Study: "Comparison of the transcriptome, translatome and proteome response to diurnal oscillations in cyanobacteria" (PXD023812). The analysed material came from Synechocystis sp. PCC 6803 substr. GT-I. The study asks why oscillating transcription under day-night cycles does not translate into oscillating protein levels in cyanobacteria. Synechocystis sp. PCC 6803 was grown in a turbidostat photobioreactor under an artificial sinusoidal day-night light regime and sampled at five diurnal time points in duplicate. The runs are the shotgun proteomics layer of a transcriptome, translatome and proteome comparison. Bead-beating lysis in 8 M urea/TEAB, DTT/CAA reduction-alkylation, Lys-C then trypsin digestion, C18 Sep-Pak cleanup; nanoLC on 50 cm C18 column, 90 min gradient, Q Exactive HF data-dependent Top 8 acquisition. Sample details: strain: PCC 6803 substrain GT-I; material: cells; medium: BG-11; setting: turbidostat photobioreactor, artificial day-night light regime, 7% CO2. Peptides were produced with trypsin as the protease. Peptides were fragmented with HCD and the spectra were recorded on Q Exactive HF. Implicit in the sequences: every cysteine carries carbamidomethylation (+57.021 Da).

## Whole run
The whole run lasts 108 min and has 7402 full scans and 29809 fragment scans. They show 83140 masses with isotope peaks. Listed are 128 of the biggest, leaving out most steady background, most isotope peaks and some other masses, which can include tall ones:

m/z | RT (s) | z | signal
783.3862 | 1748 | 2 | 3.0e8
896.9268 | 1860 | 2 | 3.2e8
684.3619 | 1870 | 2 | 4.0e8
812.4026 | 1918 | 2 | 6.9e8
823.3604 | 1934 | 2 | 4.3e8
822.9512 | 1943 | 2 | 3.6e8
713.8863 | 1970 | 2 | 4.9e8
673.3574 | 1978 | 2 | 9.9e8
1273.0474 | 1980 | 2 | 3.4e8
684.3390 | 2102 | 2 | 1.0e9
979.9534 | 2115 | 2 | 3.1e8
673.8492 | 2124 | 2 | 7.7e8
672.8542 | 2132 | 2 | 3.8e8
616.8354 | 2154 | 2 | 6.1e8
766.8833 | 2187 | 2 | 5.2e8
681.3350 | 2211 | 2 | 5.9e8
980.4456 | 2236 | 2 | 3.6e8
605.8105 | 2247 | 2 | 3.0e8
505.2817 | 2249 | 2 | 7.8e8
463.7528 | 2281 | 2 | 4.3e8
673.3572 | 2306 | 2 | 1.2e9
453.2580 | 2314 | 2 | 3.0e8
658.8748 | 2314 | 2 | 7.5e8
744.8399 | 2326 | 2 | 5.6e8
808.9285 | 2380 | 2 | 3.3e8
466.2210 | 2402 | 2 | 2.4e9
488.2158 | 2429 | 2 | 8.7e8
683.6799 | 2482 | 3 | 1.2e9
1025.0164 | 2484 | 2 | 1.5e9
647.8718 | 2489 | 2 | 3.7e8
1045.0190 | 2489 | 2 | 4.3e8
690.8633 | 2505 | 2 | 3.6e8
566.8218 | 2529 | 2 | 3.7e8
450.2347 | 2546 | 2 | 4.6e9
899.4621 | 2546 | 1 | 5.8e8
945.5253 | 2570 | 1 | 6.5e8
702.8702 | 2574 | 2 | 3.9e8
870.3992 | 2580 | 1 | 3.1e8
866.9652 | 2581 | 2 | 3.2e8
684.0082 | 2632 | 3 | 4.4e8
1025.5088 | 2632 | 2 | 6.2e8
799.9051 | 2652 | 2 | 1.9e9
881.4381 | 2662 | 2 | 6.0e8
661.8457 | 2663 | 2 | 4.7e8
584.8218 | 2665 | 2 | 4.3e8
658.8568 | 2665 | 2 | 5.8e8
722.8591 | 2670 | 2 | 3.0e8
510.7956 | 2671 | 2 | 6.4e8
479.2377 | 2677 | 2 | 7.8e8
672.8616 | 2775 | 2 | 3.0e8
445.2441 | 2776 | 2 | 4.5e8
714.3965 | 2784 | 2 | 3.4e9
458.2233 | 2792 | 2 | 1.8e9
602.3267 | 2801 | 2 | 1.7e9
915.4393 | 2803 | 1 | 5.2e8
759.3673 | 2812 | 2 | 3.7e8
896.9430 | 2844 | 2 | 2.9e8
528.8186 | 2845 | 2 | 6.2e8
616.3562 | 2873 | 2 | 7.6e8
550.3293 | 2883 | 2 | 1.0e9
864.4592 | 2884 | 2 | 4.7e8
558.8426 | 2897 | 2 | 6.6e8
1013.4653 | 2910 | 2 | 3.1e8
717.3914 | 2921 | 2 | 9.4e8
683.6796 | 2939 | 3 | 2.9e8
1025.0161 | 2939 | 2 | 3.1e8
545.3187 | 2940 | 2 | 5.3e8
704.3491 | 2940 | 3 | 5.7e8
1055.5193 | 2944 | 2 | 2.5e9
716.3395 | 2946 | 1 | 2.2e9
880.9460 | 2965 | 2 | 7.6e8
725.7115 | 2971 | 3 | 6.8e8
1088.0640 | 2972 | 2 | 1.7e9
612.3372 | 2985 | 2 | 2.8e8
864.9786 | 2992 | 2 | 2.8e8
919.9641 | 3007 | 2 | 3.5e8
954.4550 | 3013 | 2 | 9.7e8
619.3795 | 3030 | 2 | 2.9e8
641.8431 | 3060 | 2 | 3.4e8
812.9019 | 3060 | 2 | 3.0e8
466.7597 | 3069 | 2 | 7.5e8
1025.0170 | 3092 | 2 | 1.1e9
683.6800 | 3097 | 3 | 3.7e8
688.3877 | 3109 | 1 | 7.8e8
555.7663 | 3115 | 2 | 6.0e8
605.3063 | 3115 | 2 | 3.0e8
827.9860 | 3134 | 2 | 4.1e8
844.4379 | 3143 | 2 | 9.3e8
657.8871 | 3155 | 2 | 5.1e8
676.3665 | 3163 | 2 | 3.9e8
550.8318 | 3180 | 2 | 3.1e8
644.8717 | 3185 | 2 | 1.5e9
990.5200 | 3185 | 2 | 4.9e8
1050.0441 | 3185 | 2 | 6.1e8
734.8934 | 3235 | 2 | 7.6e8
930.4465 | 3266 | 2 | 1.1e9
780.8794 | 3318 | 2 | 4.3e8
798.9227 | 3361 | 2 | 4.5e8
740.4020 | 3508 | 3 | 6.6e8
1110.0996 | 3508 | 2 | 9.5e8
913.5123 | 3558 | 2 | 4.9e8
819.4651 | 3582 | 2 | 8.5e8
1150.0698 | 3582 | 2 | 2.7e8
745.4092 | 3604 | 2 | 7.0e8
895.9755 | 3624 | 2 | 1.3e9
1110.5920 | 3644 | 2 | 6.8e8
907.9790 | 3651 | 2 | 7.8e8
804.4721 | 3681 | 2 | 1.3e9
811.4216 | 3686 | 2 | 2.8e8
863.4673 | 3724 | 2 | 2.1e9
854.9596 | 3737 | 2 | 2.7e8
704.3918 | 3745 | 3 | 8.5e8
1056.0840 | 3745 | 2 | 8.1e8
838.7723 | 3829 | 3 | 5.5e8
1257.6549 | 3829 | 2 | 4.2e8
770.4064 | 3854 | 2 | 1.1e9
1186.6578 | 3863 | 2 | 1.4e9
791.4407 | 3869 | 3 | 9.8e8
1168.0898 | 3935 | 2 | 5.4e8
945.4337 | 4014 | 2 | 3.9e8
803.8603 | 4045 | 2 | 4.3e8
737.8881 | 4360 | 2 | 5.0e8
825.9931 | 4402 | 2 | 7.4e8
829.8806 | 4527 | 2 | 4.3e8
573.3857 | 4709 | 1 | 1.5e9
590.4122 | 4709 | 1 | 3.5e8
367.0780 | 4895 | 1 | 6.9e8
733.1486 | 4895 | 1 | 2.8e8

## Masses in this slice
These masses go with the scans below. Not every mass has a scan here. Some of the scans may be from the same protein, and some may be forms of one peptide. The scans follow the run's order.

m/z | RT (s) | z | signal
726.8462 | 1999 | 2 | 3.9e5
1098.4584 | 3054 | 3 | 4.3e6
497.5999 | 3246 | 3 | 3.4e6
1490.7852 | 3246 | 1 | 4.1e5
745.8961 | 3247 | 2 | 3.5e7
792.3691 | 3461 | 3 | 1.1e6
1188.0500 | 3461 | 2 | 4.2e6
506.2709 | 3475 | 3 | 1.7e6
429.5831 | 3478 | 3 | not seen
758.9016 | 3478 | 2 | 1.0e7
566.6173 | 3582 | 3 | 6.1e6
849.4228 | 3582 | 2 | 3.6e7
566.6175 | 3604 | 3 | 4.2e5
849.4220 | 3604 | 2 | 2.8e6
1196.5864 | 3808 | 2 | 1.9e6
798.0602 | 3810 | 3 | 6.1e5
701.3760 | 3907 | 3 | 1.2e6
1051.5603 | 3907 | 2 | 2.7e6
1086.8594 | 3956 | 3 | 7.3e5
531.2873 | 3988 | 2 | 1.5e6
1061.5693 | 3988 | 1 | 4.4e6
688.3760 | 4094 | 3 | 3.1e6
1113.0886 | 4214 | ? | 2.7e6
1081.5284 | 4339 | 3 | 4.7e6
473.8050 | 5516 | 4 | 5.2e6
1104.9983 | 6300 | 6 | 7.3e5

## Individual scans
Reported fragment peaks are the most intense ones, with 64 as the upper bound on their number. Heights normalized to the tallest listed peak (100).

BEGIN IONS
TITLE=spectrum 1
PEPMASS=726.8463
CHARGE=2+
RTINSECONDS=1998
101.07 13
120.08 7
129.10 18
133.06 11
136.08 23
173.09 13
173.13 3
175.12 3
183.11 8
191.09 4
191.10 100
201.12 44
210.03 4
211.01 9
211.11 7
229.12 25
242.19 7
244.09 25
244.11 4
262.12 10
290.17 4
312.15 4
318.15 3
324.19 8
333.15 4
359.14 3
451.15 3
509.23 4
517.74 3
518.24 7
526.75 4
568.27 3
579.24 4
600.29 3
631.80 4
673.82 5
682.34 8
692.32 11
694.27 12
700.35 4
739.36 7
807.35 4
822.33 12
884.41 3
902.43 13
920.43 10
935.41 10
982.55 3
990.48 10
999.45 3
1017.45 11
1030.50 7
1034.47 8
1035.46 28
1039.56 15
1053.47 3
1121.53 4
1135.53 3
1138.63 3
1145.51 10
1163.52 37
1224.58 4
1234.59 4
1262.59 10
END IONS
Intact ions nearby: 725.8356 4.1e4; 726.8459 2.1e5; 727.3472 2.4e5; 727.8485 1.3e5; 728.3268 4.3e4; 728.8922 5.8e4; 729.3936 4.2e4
Fragment annotation:
m/z 191.10: y2 +TA
m/z 290.17: y3 +V
m/z 1224.58: y11
m/z 229.12: b2 +EV
m/z 700.35: b6
m/z 920.43: b8 +GY
m/z 1035.46: b9 +D
m/z 518.24: b9++
m/z 1163.52: b10 +Q
m/z 1262.59: b11 +V
m/z 631.80: b11++
m/z 173.09: y2-H2O
m/z 211.11: b2-H2O
m/z 324.19: b3-H2O
m/z 682.34: b6-H2O
m/z 739.36: b7-H2O
m/z 902.43: b8-H2O
m/z 1017.45: b9-H2O
m/z 509.23: b9-H2O++
m/z 1145.51: b10-H2O
m/z 201.12: a2
m/z 1135.53: a10
m/z 1234.59: a11
m/z 242.19: int. LK
m/z 244.09: int. DQ
m/z 451.15: int. DDGY
m/z 101.07: Imm-Q
m/z 136.08: Imm-Y
Assignment: EVLKDDGYDQVTA [99%]
Protein: Pyruvate dehydrogenase E1 component subunit alpha (pdhA, P74490)

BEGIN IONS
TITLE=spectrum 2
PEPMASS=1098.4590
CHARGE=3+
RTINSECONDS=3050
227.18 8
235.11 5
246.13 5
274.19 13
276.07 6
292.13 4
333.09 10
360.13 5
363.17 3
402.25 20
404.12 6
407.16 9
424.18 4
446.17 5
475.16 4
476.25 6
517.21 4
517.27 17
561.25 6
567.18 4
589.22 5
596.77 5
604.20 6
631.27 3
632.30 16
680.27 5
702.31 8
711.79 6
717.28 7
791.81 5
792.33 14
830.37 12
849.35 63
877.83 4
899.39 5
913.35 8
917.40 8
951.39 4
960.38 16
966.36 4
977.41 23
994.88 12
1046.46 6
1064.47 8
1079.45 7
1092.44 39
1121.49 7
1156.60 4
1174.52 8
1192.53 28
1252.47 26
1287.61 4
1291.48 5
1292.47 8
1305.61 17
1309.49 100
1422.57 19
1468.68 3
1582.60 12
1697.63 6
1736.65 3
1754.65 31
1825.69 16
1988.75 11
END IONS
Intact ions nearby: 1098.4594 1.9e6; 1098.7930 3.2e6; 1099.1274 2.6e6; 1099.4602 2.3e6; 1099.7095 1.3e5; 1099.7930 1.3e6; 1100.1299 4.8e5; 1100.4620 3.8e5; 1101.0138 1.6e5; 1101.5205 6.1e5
Fragment annotation:
m/z 274.19: y2 +VR
m/z 402.25: y3 +Q
m/z 517.27: y4 +D
m/z 632.30: y5 +D
m/z 792.33: y6 +C
m/z 849.35: y7 +G
m/z 977.41: y8 +Q
m/z 1092.44: y9 +D
m/z 1252.47: y10 +C
m/z 1309.49: y11 +G
m/z 1422.57: y12 +L
m/z 711.79: y12++
m/z 1582.60: y13 +C
m/z 791.81: y13++
m/z 1697.63: y14 +D
m/z 1754.65: y15 +G
m/z 877.83: y15++
m/z 1825.69: y16 +A
m/z 913.35: y16++
m/z 1988.75: y17 +Y
m/z 994.88: y17++
m/z 227.18: b2 +II
m/z 631.27: b5 +EDC
m/z 702.31: b6 +A
m/z 830.37: b7 +Q
m/z 917.40: b8 +S
m/z 1064.47: b9 +F
m/z 1121.49: b10 +G
m/z 1192.53: b11 +A
m/z 1305.61: b12 +I
m/z 1468.68: b13 +Y
m/z 960.38: y8-NH3
m/z 1291.48: y11-H2O
m/z 1292.47: y11-NH3
m/z 1736.65: y15-H2O
m/z 899.39: b8-H2O
m/z 1046.46: b9-H2O
m/z 1174.52: b11-H2O
m/z 1287.61: b12-H2O
m/z 235.11: int. SF
m/z 276.07: int. DC
m/z 292.13: int. SFG
m/z 333.09: int. GDC
m/z 360.13: int. CAQ
m/z 363.17: int. QSF
m/z 404.12: int. CDQ
m/z 407.16: int. YAGD
m/z 446.17: int. GDCL
m/z 475.16: int. DCAQ
Assignment: IIEDCAQSFGAIYAGDCLGCDQGCDDQVR [99%]
Protein: Pleiotropic regulatory protein (degT, P74668)

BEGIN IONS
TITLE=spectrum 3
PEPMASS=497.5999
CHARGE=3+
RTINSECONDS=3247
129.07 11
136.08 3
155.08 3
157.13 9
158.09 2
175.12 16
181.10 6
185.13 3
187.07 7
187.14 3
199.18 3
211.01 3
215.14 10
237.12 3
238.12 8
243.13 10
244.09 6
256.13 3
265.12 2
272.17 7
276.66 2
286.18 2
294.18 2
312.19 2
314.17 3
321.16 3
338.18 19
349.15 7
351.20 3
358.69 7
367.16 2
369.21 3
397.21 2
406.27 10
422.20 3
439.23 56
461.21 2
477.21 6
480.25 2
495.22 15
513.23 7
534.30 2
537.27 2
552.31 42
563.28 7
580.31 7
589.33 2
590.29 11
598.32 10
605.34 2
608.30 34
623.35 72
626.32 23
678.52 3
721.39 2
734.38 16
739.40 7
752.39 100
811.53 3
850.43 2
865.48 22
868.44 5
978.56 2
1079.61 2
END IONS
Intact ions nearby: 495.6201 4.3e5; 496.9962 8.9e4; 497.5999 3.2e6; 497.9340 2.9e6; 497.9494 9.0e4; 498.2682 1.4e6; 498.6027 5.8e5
Fragment annotation:
m/z 175.12: y1 +R
m/z 338.18: y2 +Y
m/z 439.23: y3 +T
m/z 552.31: y4 +L
m/z 276.66: y4++
m/z 623.35: y5 +A
m/z 752.39: y6 +E
m/z 865.48: y7 +I
m/z 978.56: y8 +L
m/z 1079.61: y9 +T
m/z 129.07: b2 +AG
m/z 513.23: b6
m/z 626.32: b7 +L
m/z 739.40: b8 +I
m/z 868.44: b9 +E
m/z 158.09: y1-NH3
m/z 321.16: y2-NH3
m/z 422.20: y3-NH3
m/z 534.30: y4-H2O
m/z 605.34: y5-H2O
m/z 734.38: y6-H2O
m/z 495.22: b6-H2O
m/z 608.30: b7-H2O
m/z 721.39: b8-H2O
m/z 850.43: b9-H2O
m/z 598.32: a7
m/z 155.08: int. GP
m/z 157.13: int. AL-CO
m/z 185.13: int. AL
m/z 187.07: int. GE
m/z 187.14: int. TL-CO
m/z 215.14: int. TL
m/z 237.12: int. TY-CO
m/z 238.12: int. GPT-H2O
m/z 243.13: int. IE
m/z 244.09: int. GEG
m/z 256.13: int. GPT
m/z 265.12: int. TY
m/z 286.18: int. ALT
m/z 294.18: int. PTL-H2O
m/z 312.19: int. PTL
m/z 314.17: int. IEA
m/z 369.21: int. GPTL
m/z 136.08: Imm-Y
Assignment: AGEGPTLIEALTYR [99%]
Protein: Pyruvate dehydrogenase E1 component subunit alpha (pdhA, P74490)

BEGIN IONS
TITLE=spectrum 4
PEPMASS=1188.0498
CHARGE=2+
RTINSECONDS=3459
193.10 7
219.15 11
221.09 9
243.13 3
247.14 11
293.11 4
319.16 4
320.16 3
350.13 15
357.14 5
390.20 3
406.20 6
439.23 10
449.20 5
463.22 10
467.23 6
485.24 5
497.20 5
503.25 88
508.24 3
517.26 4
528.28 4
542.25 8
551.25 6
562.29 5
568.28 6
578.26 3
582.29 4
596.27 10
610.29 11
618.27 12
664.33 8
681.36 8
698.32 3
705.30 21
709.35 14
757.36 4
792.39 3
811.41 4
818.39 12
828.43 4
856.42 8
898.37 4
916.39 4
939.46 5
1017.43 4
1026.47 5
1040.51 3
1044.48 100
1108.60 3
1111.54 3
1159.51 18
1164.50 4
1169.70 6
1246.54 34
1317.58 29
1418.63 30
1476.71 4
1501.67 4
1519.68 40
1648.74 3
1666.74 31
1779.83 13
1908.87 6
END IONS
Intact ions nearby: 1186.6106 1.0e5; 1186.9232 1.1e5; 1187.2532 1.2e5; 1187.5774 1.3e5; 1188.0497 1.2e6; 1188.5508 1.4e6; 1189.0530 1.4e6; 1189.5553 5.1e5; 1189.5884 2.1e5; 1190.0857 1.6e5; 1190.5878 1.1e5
Fragment annotation:
m/z 319.16: y3 +GDK
m/z 406.20: y4 +S
m/z 503.25: y5 +P
m/z 618.27: y6 +D
m/z 705.30: y7 +S
m/z 818.39: y8 +L
m/z 1044.48: y10 +PE
m/z 1159.51: y11 +D
m/z 1246.54: y12 +S
m/z 1317.58: y13 +A
m/z 1418.63: y14 +T
m/z 1519.68: y15 +T
m/z 1666.74: y16 +F
m/z 1779.83: y17 +L
m/z 1908.87: y18 +E
m/z 247.14: b2 +FV
m/z 467.23: b4 +GY
m/z 596.27: b5 +E
m/z 709.35: b6 +L
m/z 856.42: b7 +F
m/z 485.24: y5-H2O
m/z 1026.47: y10-H2O
m/z 1501.67: y15-H2O
m/z 1648.74: y16-H2O
m/z 578.26: b5-H2O
m/z 939.46: b8-H2O
m/z 1040.51: b9-H2O
m/z 1111.54: b10-H2O
m/z 219.15: a2
m/z 439.23: a4
m/z 568.28: a5
m/z 681.36: a6
m/z 828.43: a7
m/z 193.10: int. GY-CO
m/z 221.09: int. GY
m/z 243.13: int. EL
m/z 293.11: int. YE
m/z 320.16: int. VGY
m/z 350.13: int. GYE
m/z 357.14: int. DPSG
m/z 390.20: int. ELF
m/z 449.20: int. VGYE
m/z 463.22: int. GYEL
m/z 542.25: int. PELSD
Assignment: FVGYELFTTASDPELSDPSGDK [99%]
Protein: Uncharacterized protein (sll5128, Q6ZEK2)

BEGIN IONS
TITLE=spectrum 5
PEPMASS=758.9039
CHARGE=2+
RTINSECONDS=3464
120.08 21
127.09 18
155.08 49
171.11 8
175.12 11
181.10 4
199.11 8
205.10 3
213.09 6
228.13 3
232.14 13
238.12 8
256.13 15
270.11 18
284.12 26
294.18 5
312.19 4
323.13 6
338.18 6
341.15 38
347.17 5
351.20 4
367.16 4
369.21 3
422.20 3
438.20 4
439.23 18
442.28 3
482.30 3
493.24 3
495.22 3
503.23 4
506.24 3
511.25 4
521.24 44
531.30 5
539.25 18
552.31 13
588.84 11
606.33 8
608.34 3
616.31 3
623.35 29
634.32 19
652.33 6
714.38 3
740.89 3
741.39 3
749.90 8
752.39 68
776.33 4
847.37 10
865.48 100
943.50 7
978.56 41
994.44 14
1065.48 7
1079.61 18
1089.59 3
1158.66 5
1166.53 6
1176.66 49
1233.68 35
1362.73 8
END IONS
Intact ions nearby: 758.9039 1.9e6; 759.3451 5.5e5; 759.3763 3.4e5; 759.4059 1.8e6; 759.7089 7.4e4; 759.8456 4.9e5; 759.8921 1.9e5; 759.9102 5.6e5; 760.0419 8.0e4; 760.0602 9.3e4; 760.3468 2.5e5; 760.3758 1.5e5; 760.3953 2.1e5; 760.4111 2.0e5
Compared with scan 3, this peptide measures about 26.02 Da heavier. Shared peaks include that scan's y2, y3, y4, y5, y6, y7, y8 and y9. Shifted by that mass: scan 3's b2 to 155.08, b6 to 539.25, b7 to 652.33.
Fragment annotation:
m/z 175.12: y1 +R
m/z 338.18: y2 +Y
m/z 439.23: y3 +T
m/z 552.31: y4 +L
m/z 623.35: y5 +A
m/z 752.39: y6 +E
m/z 865.48: y7 +I
m/z 978.56: y8 +L
m/z 1079.61: y9 +T
m/z 1176.66: y10 +P
m/z 588.84: y10++
m/z 1233.68: y11 +G
m/z 1362.73: y12 +E
m/z 155.08: b2 +(+26)-AG
m/z 284.12: b3 +E
m/z 341.15: b4 +G
m/z 438.20: b5 +P
m/z 539.25: b6 +T
m/z 652.33: b7 +L
m/z 422.20: y3-NH3
m/z 606.33: y5-NH3
m/z 531.30: y9-H2O++
m/z 1158.66: y10-H2O
m/z 608.34: y11-H2O++
m/z 323.13: b4-H2O
m/z 521.24: b6-H2O
m/z 634.32: b7-H2O
m/z 127.09: a2
m/z 256.13: a3
m/z 511.25: a6
m/z 749.90: precursor-H2O++
m/z 171.11: int. PT-CO
m/z 181.10: int. PT-H2O
m/z 199.11: int. PT
m/z 294.18: int. PTL-H2O
m/z 312.19: int. PTL
m/z 369.21: int. GPTL
Assignment: (+26)-AGEGPTLIEALTYR [90%]
Protein: Pyruvate dehydrogenase E1 component subunit alpha (pdhA, P74490)

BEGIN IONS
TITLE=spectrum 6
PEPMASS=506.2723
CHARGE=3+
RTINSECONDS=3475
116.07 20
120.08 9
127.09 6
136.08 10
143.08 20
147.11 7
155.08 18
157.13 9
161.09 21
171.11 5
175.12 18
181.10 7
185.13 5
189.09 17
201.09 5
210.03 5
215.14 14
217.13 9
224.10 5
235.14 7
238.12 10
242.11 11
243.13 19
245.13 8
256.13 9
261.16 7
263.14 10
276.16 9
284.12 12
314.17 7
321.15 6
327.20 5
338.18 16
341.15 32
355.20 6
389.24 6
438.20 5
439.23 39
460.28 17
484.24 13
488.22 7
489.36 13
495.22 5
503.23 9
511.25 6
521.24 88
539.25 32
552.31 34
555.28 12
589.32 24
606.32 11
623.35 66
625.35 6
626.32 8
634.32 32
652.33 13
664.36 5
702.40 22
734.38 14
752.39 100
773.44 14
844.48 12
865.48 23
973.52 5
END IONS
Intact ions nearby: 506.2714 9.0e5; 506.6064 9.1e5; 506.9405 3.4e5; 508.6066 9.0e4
The same neutral mass as scan 5, at another charge and at about the same time. Shared peaks include scan 5's b7, y1, y2, y3, y4, y5, y6 and y7.
Fragment annotation:
m/z 175.12: y1 +R
m/z 338.18: y2 +Y
m/z 439.23: y3 +T
m/z 552.31: y4 +L
m/z 623.35: y5 +A
m/z 752.39: y6 +E
m/z 865.48: y7 +I
m/z 155.08: b2 +(+26)-AG
m/z 284.12: b3 +E
m/z 341.15: b4 +G
m/z 438.20: b5 +P
m/z 539.25: b6 +T
m/z 652.33: b7 +L
m/z 321.15: y2-NH3
m/z 606.32: y5-NH3
m/z 734.38: y6-H2O
m/z 521.24: b6-H2O
m/z 634.32: b7-H2O
m/z 127.09: a2
m/z 256.13: a3
m/z 511.25: a6
m/z 157.13: int. AL-CO
m/z 185.13: int. AL
m/z 201.09: int. EA
m/z 215.14: int. TL
m/z 243.13: int. IE
m/z 314.17: int. IEA
m/z 136.08: Imm-Y
Assignment: (+26)-AGEGPTLIEALTYR [90%]
Protein: Pyruvate dehydrogenase E1 component subunit alpha (pdhA, P74490)

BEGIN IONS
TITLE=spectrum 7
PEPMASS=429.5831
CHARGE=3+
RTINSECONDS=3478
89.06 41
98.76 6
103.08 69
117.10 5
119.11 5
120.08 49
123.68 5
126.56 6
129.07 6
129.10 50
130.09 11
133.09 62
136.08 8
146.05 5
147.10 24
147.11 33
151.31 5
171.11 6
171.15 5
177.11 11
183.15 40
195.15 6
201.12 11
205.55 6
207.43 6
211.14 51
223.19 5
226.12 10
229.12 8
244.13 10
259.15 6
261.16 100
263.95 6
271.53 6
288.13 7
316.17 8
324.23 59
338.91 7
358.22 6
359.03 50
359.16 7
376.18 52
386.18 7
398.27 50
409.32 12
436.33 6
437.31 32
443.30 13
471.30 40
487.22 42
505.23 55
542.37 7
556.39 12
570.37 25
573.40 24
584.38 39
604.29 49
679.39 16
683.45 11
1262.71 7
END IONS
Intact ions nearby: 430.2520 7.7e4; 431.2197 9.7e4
Fragment annotation:
m/z 147.11: y1 +K
m/z 261.16: y2 +N
m/z 376.18: y3 +N(deam)
m/z 505.23: y4 +E
m/z 604.29: y5 +V
m/z 211.14: b2 +LP
m/z 324.23: b3 +I
m/z 437.31: b4 +L
m/z 584.38: b5 +F
m/z 683.45: b6 +V
m/z 129.10: y1-H2O
m/z 130.09: y1-NH3
m/z 244.13: y2-NH3
m/z 359.16: y3-NH3
m/z 487.22: y4-H2O
m/z 183.15: a2
m/z 409.32: a4
m/z 556.39: a5
m/z 201.12: int. VE-CO
m/z 229.12: int. VE
m/z 471.30: int. PILF
m/z 570.37: int. PILFV
m/z 120.08: Imm-F
Assignment: LPILFVVEN(deam)NK [95%]
Protein: Pyruvate dehydrogenase E1 component subunit alpha (pdhA, P74490)

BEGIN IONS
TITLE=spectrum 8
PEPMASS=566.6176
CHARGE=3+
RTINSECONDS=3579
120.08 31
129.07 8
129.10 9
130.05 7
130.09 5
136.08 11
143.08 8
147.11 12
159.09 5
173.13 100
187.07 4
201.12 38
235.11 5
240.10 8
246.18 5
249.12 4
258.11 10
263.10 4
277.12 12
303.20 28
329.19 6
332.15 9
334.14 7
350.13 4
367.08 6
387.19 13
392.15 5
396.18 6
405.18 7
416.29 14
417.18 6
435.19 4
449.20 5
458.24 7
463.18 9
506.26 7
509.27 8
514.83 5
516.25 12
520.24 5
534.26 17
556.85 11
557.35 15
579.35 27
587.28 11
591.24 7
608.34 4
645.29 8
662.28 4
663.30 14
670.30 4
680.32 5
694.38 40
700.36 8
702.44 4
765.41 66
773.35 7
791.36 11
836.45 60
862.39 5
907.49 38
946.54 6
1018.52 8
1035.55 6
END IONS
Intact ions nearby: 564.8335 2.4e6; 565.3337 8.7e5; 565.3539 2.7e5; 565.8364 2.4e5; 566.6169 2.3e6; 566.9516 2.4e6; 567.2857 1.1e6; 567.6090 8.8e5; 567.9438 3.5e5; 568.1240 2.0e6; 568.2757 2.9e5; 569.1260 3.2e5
Fragment annotation:
m/z 147.11: y1 +K
m/z 246.18: y2 +V
m/z 303.20: y3 +G
m/z 416.29: y4 +L
m/z 579.35: y5 +Y
m/z 694.38: y6 +D
m/z 765.41: y7 +A
m/z 836.45: y8 +A
m/z 907.49: y9 +A
m/z 1035.55: y10 +Q
m/z 201.12: b2 +TV
m/z 387.19: b4 +AD
m/z 534.26: b5 +F
m/z 663.30: b6 +E
m/z 791.36: b7 +Q
m/z 862.39: b8 +A
m/z 129.10: y1-H2O
m/z 130.09: y1-NH3
m/z 1018.52: y10-NH3
m/z 509.27: y10-H2O++
m/z 516.25: b5-H2O
m/z 645.29: b6-H2O
m/z 773.35: b7-H2O
m/z 173.13: a2
m/z 506.26: a5
m/z 143.08: int. AA
m/z 187.07: int. AD
m/z 235.11: int. DF-CO
m/z 240.10: int. EQ-H2O
m/z 249.12: int. FE-CO
m/z 258.11: int. EQ
m/z 263.10: int. DF
m/z 277.12: int. FE
m/z 334.14: int. ADF
m/z 350.13: int. ADY
m/z 392.15: int. DFE
m/z 405.18: int. FEQ
m/z 449.20: int. DYLG
m/z 463.18: int. ADFE
m/z 120.08: Imm-F
m/z 136.08: Imm-Y
Assignment: TVADFEQAAADYLGVK [99%]
Protein: Pleiotropic regulatory protein (degT, P74668)

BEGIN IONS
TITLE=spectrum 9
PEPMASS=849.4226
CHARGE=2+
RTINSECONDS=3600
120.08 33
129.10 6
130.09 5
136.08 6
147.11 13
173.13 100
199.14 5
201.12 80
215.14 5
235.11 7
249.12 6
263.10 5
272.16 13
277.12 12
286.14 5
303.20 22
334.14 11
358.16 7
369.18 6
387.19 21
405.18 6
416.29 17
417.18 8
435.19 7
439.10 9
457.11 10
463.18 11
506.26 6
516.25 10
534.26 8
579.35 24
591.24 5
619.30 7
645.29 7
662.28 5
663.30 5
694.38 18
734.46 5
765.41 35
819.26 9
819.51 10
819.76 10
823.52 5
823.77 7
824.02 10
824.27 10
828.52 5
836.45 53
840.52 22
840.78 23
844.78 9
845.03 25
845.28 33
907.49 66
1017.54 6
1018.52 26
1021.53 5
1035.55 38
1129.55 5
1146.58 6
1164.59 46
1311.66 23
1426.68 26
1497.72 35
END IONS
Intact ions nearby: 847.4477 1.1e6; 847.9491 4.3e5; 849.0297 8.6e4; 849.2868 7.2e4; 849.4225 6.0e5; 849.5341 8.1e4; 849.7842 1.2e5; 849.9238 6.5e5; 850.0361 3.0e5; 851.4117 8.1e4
Same neutral mass as scan 8, in a different charge state and at about the same time. The peaks in common include scan 8's y3, y4, y5, y6, y7, y8, y9 and y10.
Fragment annotation:
m/z 147.11: y1 +K
m/z 303.20: y3 +GV
m/z 416.29: y4 +L
m/z 579.35: y5 +Y
m/z 694.38: y6 +D
m/z 765.41: y7 +A
m/z 836.45: y8 +A
m/z 907.49: y9 +A
m/z 1035.55: y10 +Q
m/z 1164.59: y11 +E
m/z 1311.66: y12 +F
m/z 1426.68: y13 +D
m/z 1497.72: y14 +A
m/z 201.12: b2 +TV
m/z 272.16: b3 +A
m/z 387.19: b4 +D
m/z 534.26: b5 +F
m/z 663.30: b6 +E
m/z 129.10: y1-H2O
m/z 130.09: y1-NH3
m/z 1017.54: y10-H2O
m/z 1018.52: y10-NH3
m/z 1146.58: y11-H2O
m/z 369.18: b4-H2O
m/z 516.25: b5-H2O
m/z 645.29: b6-H2O
m/z 173.13: a2
m/z 506.26: a5
m/z 235.11: int. DF-CO
m/z 249.12: int. FE-CO
m/z 263.10: int. DF
m/z 277.12: int. FE
m/z 286.14: int. VAD
m/z 334.14: int. ADF
m/z 405.18: int. FEQ
m/z 463.18: int. ADFE
m/z 120.08: Imm-F
m/z 136.08: Imm-Y
Assignment: TVADFEQAAADYLGVK [99%]
Protein: Pleiotropic regulatory protein (degT, P74668)

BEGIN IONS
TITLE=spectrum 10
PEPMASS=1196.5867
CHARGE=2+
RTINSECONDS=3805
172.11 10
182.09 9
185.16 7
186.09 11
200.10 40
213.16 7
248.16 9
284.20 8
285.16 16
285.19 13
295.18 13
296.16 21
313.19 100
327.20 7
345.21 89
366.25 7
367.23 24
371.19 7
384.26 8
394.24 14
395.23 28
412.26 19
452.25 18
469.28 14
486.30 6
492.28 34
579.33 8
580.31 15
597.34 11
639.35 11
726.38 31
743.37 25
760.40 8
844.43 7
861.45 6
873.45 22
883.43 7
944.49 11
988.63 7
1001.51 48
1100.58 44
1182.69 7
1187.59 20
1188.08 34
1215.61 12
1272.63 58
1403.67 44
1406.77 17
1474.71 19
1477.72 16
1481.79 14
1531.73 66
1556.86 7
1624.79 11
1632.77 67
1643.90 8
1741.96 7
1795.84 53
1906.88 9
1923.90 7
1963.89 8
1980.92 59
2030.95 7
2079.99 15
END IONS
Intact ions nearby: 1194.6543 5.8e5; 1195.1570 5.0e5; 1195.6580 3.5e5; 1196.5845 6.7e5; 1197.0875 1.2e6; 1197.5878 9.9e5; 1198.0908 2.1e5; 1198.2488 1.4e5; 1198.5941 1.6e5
Fragment annotation:
m/z 248.16: y2 +TK
m/z 345.21: y3 +P
m/z 492.28: y4 +F
m/z 639.35: y5 +F
m/z 726.38: y6 +S
m/z 873.45: y7 +F
m/z 944.49: y8 +A
m/z 1001.51: y9 +G
m/z 1100.58: y10 +V
m/z 1215.61: y11 +D
m/z 1272.63: y12 +G
m/z 1403.67: y13 +M
m/z 1474.71: y14 +A
m/z 1531.73: y15 +G
m/z 1632.77: y16 +T
m/z 1795.84: y17 +Y
m/z 1923.90: y18 +Q
m/z 1980.92: y19 +G
m/z 2079.99: y20 +V
m/z 200.10: b2 +QA
m/z 313.19: b3 +L
m/z 412.26: b4 +V
m/z 469.28: b5 +G
m/z 597.34: b6 +Q
m/z 760.40: b7 +Y
m/z 861.45: b8 +T
m/z 327.20: y3-H2O
m/z 1906.88: y18-NH3
m/z 1963.89: y19-NH3
m/z 182.09: b2-H2O
m/z 295.18: b3-H2O
m/z 296.16: b3-NH3
m/z 394.24: b4-H2O
m/z 395.23: b4-NH3
m/z 452.25: b5-NH3
m/z 579.33: b6-H2O
m/z 580.31: b6-NH3
m/z 743.37: b7-NH3
m/z 844.43: b8-NH3
m/z 2030.95: b20-NH3
m/z 172.11: a2
m/z 285.19: a3
m/z 384.26: a4
m/z 1187.59: precursor-H2O++
m/z 1188.08: precursor-NH3++
m/z 185.16: int. LV-CO
m/z 186.09: int. GQ
m/z 213.16: int. LV
m/z 284.20: int. ALV
m/z 285.16: int. VGQ
Assignment: QALVGQYTGAMGDVGAFSFFPTK [99%]
Protein: Pleiotropic regulatory protein (degT, P74668)

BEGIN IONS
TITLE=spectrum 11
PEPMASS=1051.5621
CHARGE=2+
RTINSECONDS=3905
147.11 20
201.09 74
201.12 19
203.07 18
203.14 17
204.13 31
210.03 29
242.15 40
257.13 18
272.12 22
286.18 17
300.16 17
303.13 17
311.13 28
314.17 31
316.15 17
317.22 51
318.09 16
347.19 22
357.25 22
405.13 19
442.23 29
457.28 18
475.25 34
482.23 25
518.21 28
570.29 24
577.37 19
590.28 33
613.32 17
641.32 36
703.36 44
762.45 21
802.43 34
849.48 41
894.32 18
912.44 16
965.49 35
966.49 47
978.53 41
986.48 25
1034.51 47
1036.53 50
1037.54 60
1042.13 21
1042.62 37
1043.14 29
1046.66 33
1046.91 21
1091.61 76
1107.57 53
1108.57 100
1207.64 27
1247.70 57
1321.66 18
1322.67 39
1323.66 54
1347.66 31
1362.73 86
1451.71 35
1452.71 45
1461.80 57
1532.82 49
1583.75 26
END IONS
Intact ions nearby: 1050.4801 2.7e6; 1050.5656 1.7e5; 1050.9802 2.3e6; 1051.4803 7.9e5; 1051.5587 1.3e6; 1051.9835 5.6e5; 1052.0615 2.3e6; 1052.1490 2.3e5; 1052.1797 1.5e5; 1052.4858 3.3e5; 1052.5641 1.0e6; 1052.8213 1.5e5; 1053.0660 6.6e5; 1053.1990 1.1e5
Fragment annotation:
m/z 147.11: y1 +K
m/z 204.13: y2 +G
m/z 317.22: y3 +L
m/z 577.37: y5 +FI
m/z 762.45: y7 +GQ
m/z 849.48: y8 +S
m/z 978.53: y9 +E
m/z 1091.61: y10 +L
m/z 1247.70: y12 +GV
m/z 1362.73: y13 +N(deam)
m/z 1461.80: y14 +V
m/z 1532.82: y15 +A
m/z 201.09: b2 +AE
m/z 314.17: b3 +I
m/z 442.23: b4 +Q
m/z 570.29: b5 +Q
m/z 641.32: b6 +A
m/z 912.44: b9 +VN(deam)G
m/z 1107.57: b11-NH3
m/z 1322.67: b13-H2O
m/z 286.18: a3
m/z 242.15: int. IQ
m/z 257.13: int. QQ
m/z 272.12: int. VN(deam)G
m/z 1323.66: b13-H2O iso1
Assignment: AEIQQAVN(deam)GVLESGQFILGK [99%]
Protein: Pleiotropic regulatory protein (degT, P74668)

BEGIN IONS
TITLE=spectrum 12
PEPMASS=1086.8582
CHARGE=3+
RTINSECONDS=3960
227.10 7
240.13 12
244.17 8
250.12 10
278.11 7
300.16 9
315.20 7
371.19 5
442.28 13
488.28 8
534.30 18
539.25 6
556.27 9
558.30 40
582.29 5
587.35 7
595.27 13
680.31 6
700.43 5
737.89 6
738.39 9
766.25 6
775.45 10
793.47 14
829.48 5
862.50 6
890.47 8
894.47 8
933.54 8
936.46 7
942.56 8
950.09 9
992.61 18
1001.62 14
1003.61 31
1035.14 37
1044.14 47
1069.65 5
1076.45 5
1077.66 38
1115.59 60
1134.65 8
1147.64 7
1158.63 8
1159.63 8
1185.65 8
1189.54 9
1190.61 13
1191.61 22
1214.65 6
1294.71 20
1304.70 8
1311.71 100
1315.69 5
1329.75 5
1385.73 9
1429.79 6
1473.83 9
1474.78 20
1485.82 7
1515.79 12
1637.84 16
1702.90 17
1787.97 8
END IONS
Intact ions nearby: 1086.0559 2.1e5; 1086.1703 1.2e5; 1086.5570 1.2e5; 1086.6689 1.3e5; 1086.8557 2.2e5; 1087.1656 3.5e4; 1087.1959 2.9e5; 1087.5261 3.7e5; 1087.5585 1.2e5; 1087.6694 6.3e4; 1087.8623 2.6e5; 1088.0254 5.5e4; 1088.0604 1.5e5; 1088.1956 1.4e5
Fragment annotation:
m/z 534.30: y4
m/z 775.45: y6 +QL
m/z 890.47: y7 +D
m/z 1115.59: y9 +PQ
m/z 558.30: y9++
m/z 1214.65: y10 +V
m/z 1311.71: y11 +P
m/z 1474.78: y12 +Y
m/z 737.89: y12++
m/z 1637.84: y13 +Y
m/z 300.16: b3 +DAL
m/z 371.19: b4 +A
m/z 556.27: b6 +NA
m/z 1076.45: b11
m/z 1189.54: b12 +I
m/z 539.25: b6-NH3
m/z 582.29: int. PQDQL
m/z 738.39: y12++ iso1
Assignment: DALANAM(ox)QGMGISTMIYYPVPQDQLPVYR [45%] or DALANAMQGM(ox)GISTMIYYPVPQDQLPVYR [45%]
Protein: Pleiotropic regulatory protein (degT, P74668)

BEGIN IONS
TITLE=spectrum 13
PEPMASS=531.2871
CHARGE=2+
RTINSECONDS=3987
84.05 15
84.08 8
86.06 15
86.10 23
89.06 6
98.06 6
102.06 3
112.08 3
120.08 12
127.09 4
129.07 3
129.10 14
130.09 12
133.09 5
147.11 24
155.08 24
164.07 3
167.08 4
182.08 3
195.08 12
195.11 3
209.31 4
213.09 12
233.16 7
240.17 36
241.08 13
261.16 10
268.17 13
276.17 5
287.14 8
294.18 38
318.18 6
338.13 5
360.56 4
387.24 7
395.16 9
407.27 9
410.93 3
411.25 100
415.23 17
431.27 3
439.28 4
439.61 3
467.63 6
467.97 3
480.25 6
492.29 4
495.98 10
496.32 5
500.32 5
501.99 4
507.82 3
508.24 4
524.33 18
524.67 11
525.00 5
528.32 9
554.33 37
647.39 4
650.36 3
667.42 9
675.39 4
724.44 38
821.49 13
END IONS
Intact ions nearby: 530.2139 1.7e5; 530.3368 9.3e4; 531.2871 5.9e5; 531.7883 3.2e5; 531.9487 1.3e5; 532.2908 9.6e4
Fragment annotation:
m/z 147.11: y1 +K
m/z 294.18: y2 +F
m/z 407.27: y3 +I
m/z 554.33: y4 +F
m/z 667.42: y5 +I
m/z 724.44: y6 +G
m/z 821.49: y7 +P
m/z 411.25: y7++
m/z 241.08: b2 +(pyro)-QE
m/z 338.13: b3 +P
m/z 395.16: b4 +G
m/z 508.24: b5 +I
m/z 129.10: y1-H2O
m/z 130.09: y1-NH3
m/z 276.17: y2-H2O
m/z 84.05: a1
m/z 213.09: a2
m/z 480.25: a5
m/z 127.09: int. PG-CO
m/z 155.08: int. PG
m/z 233.16: int. IF-CO
m/z 261.16: int. IF
m/z 268.17: int. PGI
m/z 318.18: int. GIF
m/z 415.23: int. PGIF
m/z 431.27: int. GIFI
m/z 528.32: int. PGIFI
m/z 675.39: int. PGIFIF
m/z 84.08: Imm-K-NH3
m/z 86.10: Imm-L/I
m/z 102.06: Imm-E
m/z 120.08: Imm-F
Assignment: (pyro)-QEPGIFIFK [99%]
Protein: Uncharacterized AAA domain-containing protein ycf46 (slr0374, Q55589)

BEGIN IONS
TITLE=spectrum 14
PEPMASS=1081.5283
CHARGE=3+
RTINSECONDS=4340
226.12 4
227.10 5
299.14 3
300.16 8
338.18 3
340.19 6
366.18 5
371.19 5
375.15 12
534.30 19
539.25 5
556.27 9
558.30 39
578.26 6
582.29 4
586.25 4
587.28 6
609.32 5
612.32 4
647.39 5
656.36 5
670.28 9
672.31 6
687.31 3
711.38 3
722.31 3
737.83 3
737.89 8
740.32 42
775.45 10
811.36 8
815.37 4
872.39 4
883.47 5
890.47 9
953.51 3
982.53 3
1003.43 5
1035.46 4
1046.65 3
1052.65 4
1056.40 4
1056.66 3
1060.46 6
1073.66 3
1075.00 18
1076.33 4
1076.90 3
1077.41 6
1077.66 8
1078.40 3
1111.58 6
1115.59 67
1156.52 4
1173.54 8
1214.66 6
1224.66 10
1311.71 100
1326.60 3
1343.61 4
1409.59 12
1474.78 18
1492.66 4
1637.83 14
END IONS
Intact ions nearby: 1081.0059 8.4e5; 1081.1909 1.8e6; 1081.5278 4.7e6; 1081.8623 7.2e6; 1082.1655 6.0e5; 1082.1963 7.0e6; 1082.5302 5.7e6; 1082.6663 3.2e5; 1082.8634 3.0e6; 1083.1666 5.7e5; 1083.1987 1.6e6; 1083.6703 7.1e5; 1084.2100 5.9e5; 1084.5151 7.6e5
Fragment annotation:
m/z 338.18: y2 +YR
m/z 534.30: y4 +PV
m/z 647.39: y5 +L
m/z 775.45: y6 +Q
m/z 890.47: y7 +D
m/z 1115.59: y9 +PQ
m/z 558.30: y9++
m/z 1214.66: y10 +V
m/z 1311.71: y11 +P
m/z 656.36: y11++
m/z 737.89: y12++ +Y
m/z 1637.83: y13 +Y
m/z 300.16: b3 +DAL
m/z 371.19: b4 +A
m/z 556.27: b6 +NA
m/z 687.31: b7 +M
m/z 815.37: b8 +Q
m/z 872.39: b9 +G
m/z 1003.43: b10 +M
m/z 1060.46: b11 +G
m/z 1173.54: b12 +I
m/z 1492.66: b15 +STM
m/z 1111.58: y19-H2O++
m/z 539.25: b6-NH3
m/z 670.28: b7-NH3
m/z 1156.52: b12-NH3
m/z 1343.61: b14-H2O
m/z 226.12: int. PQ
m/z 582.29: int. PQDQL
Assignment: DALANAMQGMGISTMIYYPVPQDQLPVYR [99%]
Protein: Pleiotropic regulatory protein (degT, P74668)

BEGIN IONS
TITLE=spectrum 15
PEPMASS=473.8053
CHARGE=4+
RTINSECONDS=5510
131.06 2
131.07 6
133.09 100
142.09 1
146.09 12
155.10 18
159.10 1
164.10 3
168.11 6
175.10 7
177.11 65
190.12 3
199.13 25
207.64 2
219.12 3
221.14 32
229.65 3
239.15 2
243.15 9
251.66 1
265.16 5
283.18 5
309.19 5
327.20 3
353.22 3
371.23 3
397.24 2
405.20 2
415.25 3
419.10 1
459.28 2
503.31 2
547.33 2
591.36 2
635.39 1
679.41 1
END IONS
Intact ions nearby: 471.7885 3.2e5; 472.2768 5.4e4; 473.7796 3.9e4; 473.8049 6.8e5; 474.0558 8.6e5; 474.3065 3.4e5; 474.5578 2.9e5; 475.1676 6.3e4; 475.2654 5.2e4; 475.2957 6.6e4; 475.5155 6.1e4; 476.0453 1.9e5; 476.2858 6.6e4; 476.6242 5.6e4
Fragment annotation: no ion series assigned
Assignment: no reliable match

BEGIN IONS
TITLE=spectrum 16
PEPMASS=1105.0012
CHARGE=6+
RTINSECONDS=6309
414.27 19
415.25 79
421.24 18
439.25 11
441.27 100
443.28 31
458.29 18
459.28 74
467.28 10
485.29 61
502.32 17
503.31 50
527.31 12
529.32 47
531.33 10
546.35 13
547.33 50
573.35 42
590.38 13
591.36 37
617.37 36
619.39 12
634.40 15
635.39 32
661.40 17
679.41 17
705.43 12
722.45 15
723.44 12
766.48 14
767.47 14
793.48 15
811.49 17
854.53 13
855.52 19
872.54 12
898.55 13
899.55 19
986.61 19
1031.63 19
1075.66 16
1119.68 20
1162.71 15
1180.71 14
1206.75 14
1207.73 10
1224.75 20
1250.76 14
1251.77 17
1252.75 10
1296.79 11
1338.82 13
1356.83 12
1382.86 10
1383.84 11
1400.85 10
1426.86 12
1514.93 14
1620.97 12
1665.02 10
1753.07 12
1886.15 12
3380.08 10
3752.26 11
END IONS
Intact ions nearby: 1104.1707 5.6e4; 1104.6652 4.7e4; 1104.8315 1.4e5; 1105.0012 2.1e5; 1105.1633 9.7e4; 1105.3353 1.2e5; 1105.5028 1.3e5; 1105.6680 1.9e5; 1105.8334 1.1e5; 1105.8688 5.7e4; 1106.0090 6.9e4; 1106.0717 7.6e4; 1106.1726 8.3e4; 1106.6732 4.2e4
Fragment annotation: no ion series assigned
Assignment: unassigned

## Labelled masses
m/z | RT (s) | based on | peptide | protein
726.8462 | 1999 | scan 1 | EVLKDDGYDQVTA | pdhA
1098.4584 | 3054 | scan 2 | IIEDCAQSFGAIYAGDCLGCDQGCDDQVR | degT
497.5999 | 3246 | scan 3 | AGEGPTLIEALTYR | pdhA
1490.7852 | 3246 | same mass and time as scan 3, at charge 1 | AGEGPTLIEALTYR | pdhA
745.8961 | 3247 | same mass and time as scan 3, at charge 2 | AGEGPTLIEALTYR | pdhA
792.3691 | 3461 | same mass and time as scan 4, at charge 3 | FVGYELFTTASDPELSDPSGDK | Uncharacterized protein (Q6ZEK2)
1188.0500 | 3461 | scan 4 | FVGYELFTTASDPELSDPSGDK | Uncharacterized protein (Q6ZEK2)
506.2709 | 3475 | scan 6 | (+26)-AGEGPTLIEALTYR | pdhA
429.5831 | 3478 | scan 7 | LPILFVVEN(deam)NK | pdhA
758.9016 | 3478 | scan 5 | (+26)-AGEGPTLIEALTYR | pdhA
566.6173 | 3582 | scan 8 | TVADFEQAAADYLGVK | degT
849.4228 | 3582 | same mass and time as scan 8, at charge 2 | TVADFEQAAADYLGVK | degT
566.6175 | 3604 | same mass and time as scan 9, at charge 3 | TVADFEQAAADYLGVK | degT
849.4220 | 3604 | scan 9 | TVADFEQAAADYLGVK | degT
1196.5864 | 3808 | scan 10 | QALVGQYTGAMGDVGAFSFFPTK | degT
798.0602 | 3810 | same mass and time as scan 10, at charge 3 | QALVGQYTGAMGDVGAFSFFPTK | degT
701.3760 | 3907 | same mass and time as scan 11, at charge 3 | AEIQQAVN(deam)GVLESGQFILGK | degT
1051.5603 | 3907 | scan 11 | AEIQQAVN(deam)GVLESGQFILGK | degT
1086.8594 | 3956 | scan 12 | DALANAM(ox)QGMGISTMIYYPVPQDQLPVYR (site uncertain) | degT
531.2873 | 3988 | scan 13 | (pyro)-QEPGIFIFK | Uncharacterized AAA domain-containing protein ycf46 (Q55589)
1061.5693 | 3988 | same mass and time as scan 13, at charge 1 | (pyro)-QEPGIFIFK | Uncharacterized AAA domain-containing protein ycf46 (Q55589)
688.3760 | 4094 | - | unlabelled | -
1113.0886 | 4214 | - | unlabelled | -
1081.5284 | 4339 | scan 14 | DALANAMQGMGISTMIYYPVPQDQLPVYR | degT
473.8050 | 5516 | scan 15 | unlabelled | -
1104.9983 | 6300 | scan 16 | unlabelled | -

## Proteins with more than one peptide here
- Scans 1, 3, 5, 6 and 7: 3 peptides of Pyruvate dehydrogenase E1 component subunit alpha (pdhA, P74490). These scans cover residues 150-162, 187-197 and 248-261 of its 342 residues.
- Scans 2, 8, 9, 10, 11, 12 and 14: 5 peptides of Pleiotropic regulatory protein (degT, P74668). These scans cover residues 17-52, 154-205 and 313-341 of its 385 residues.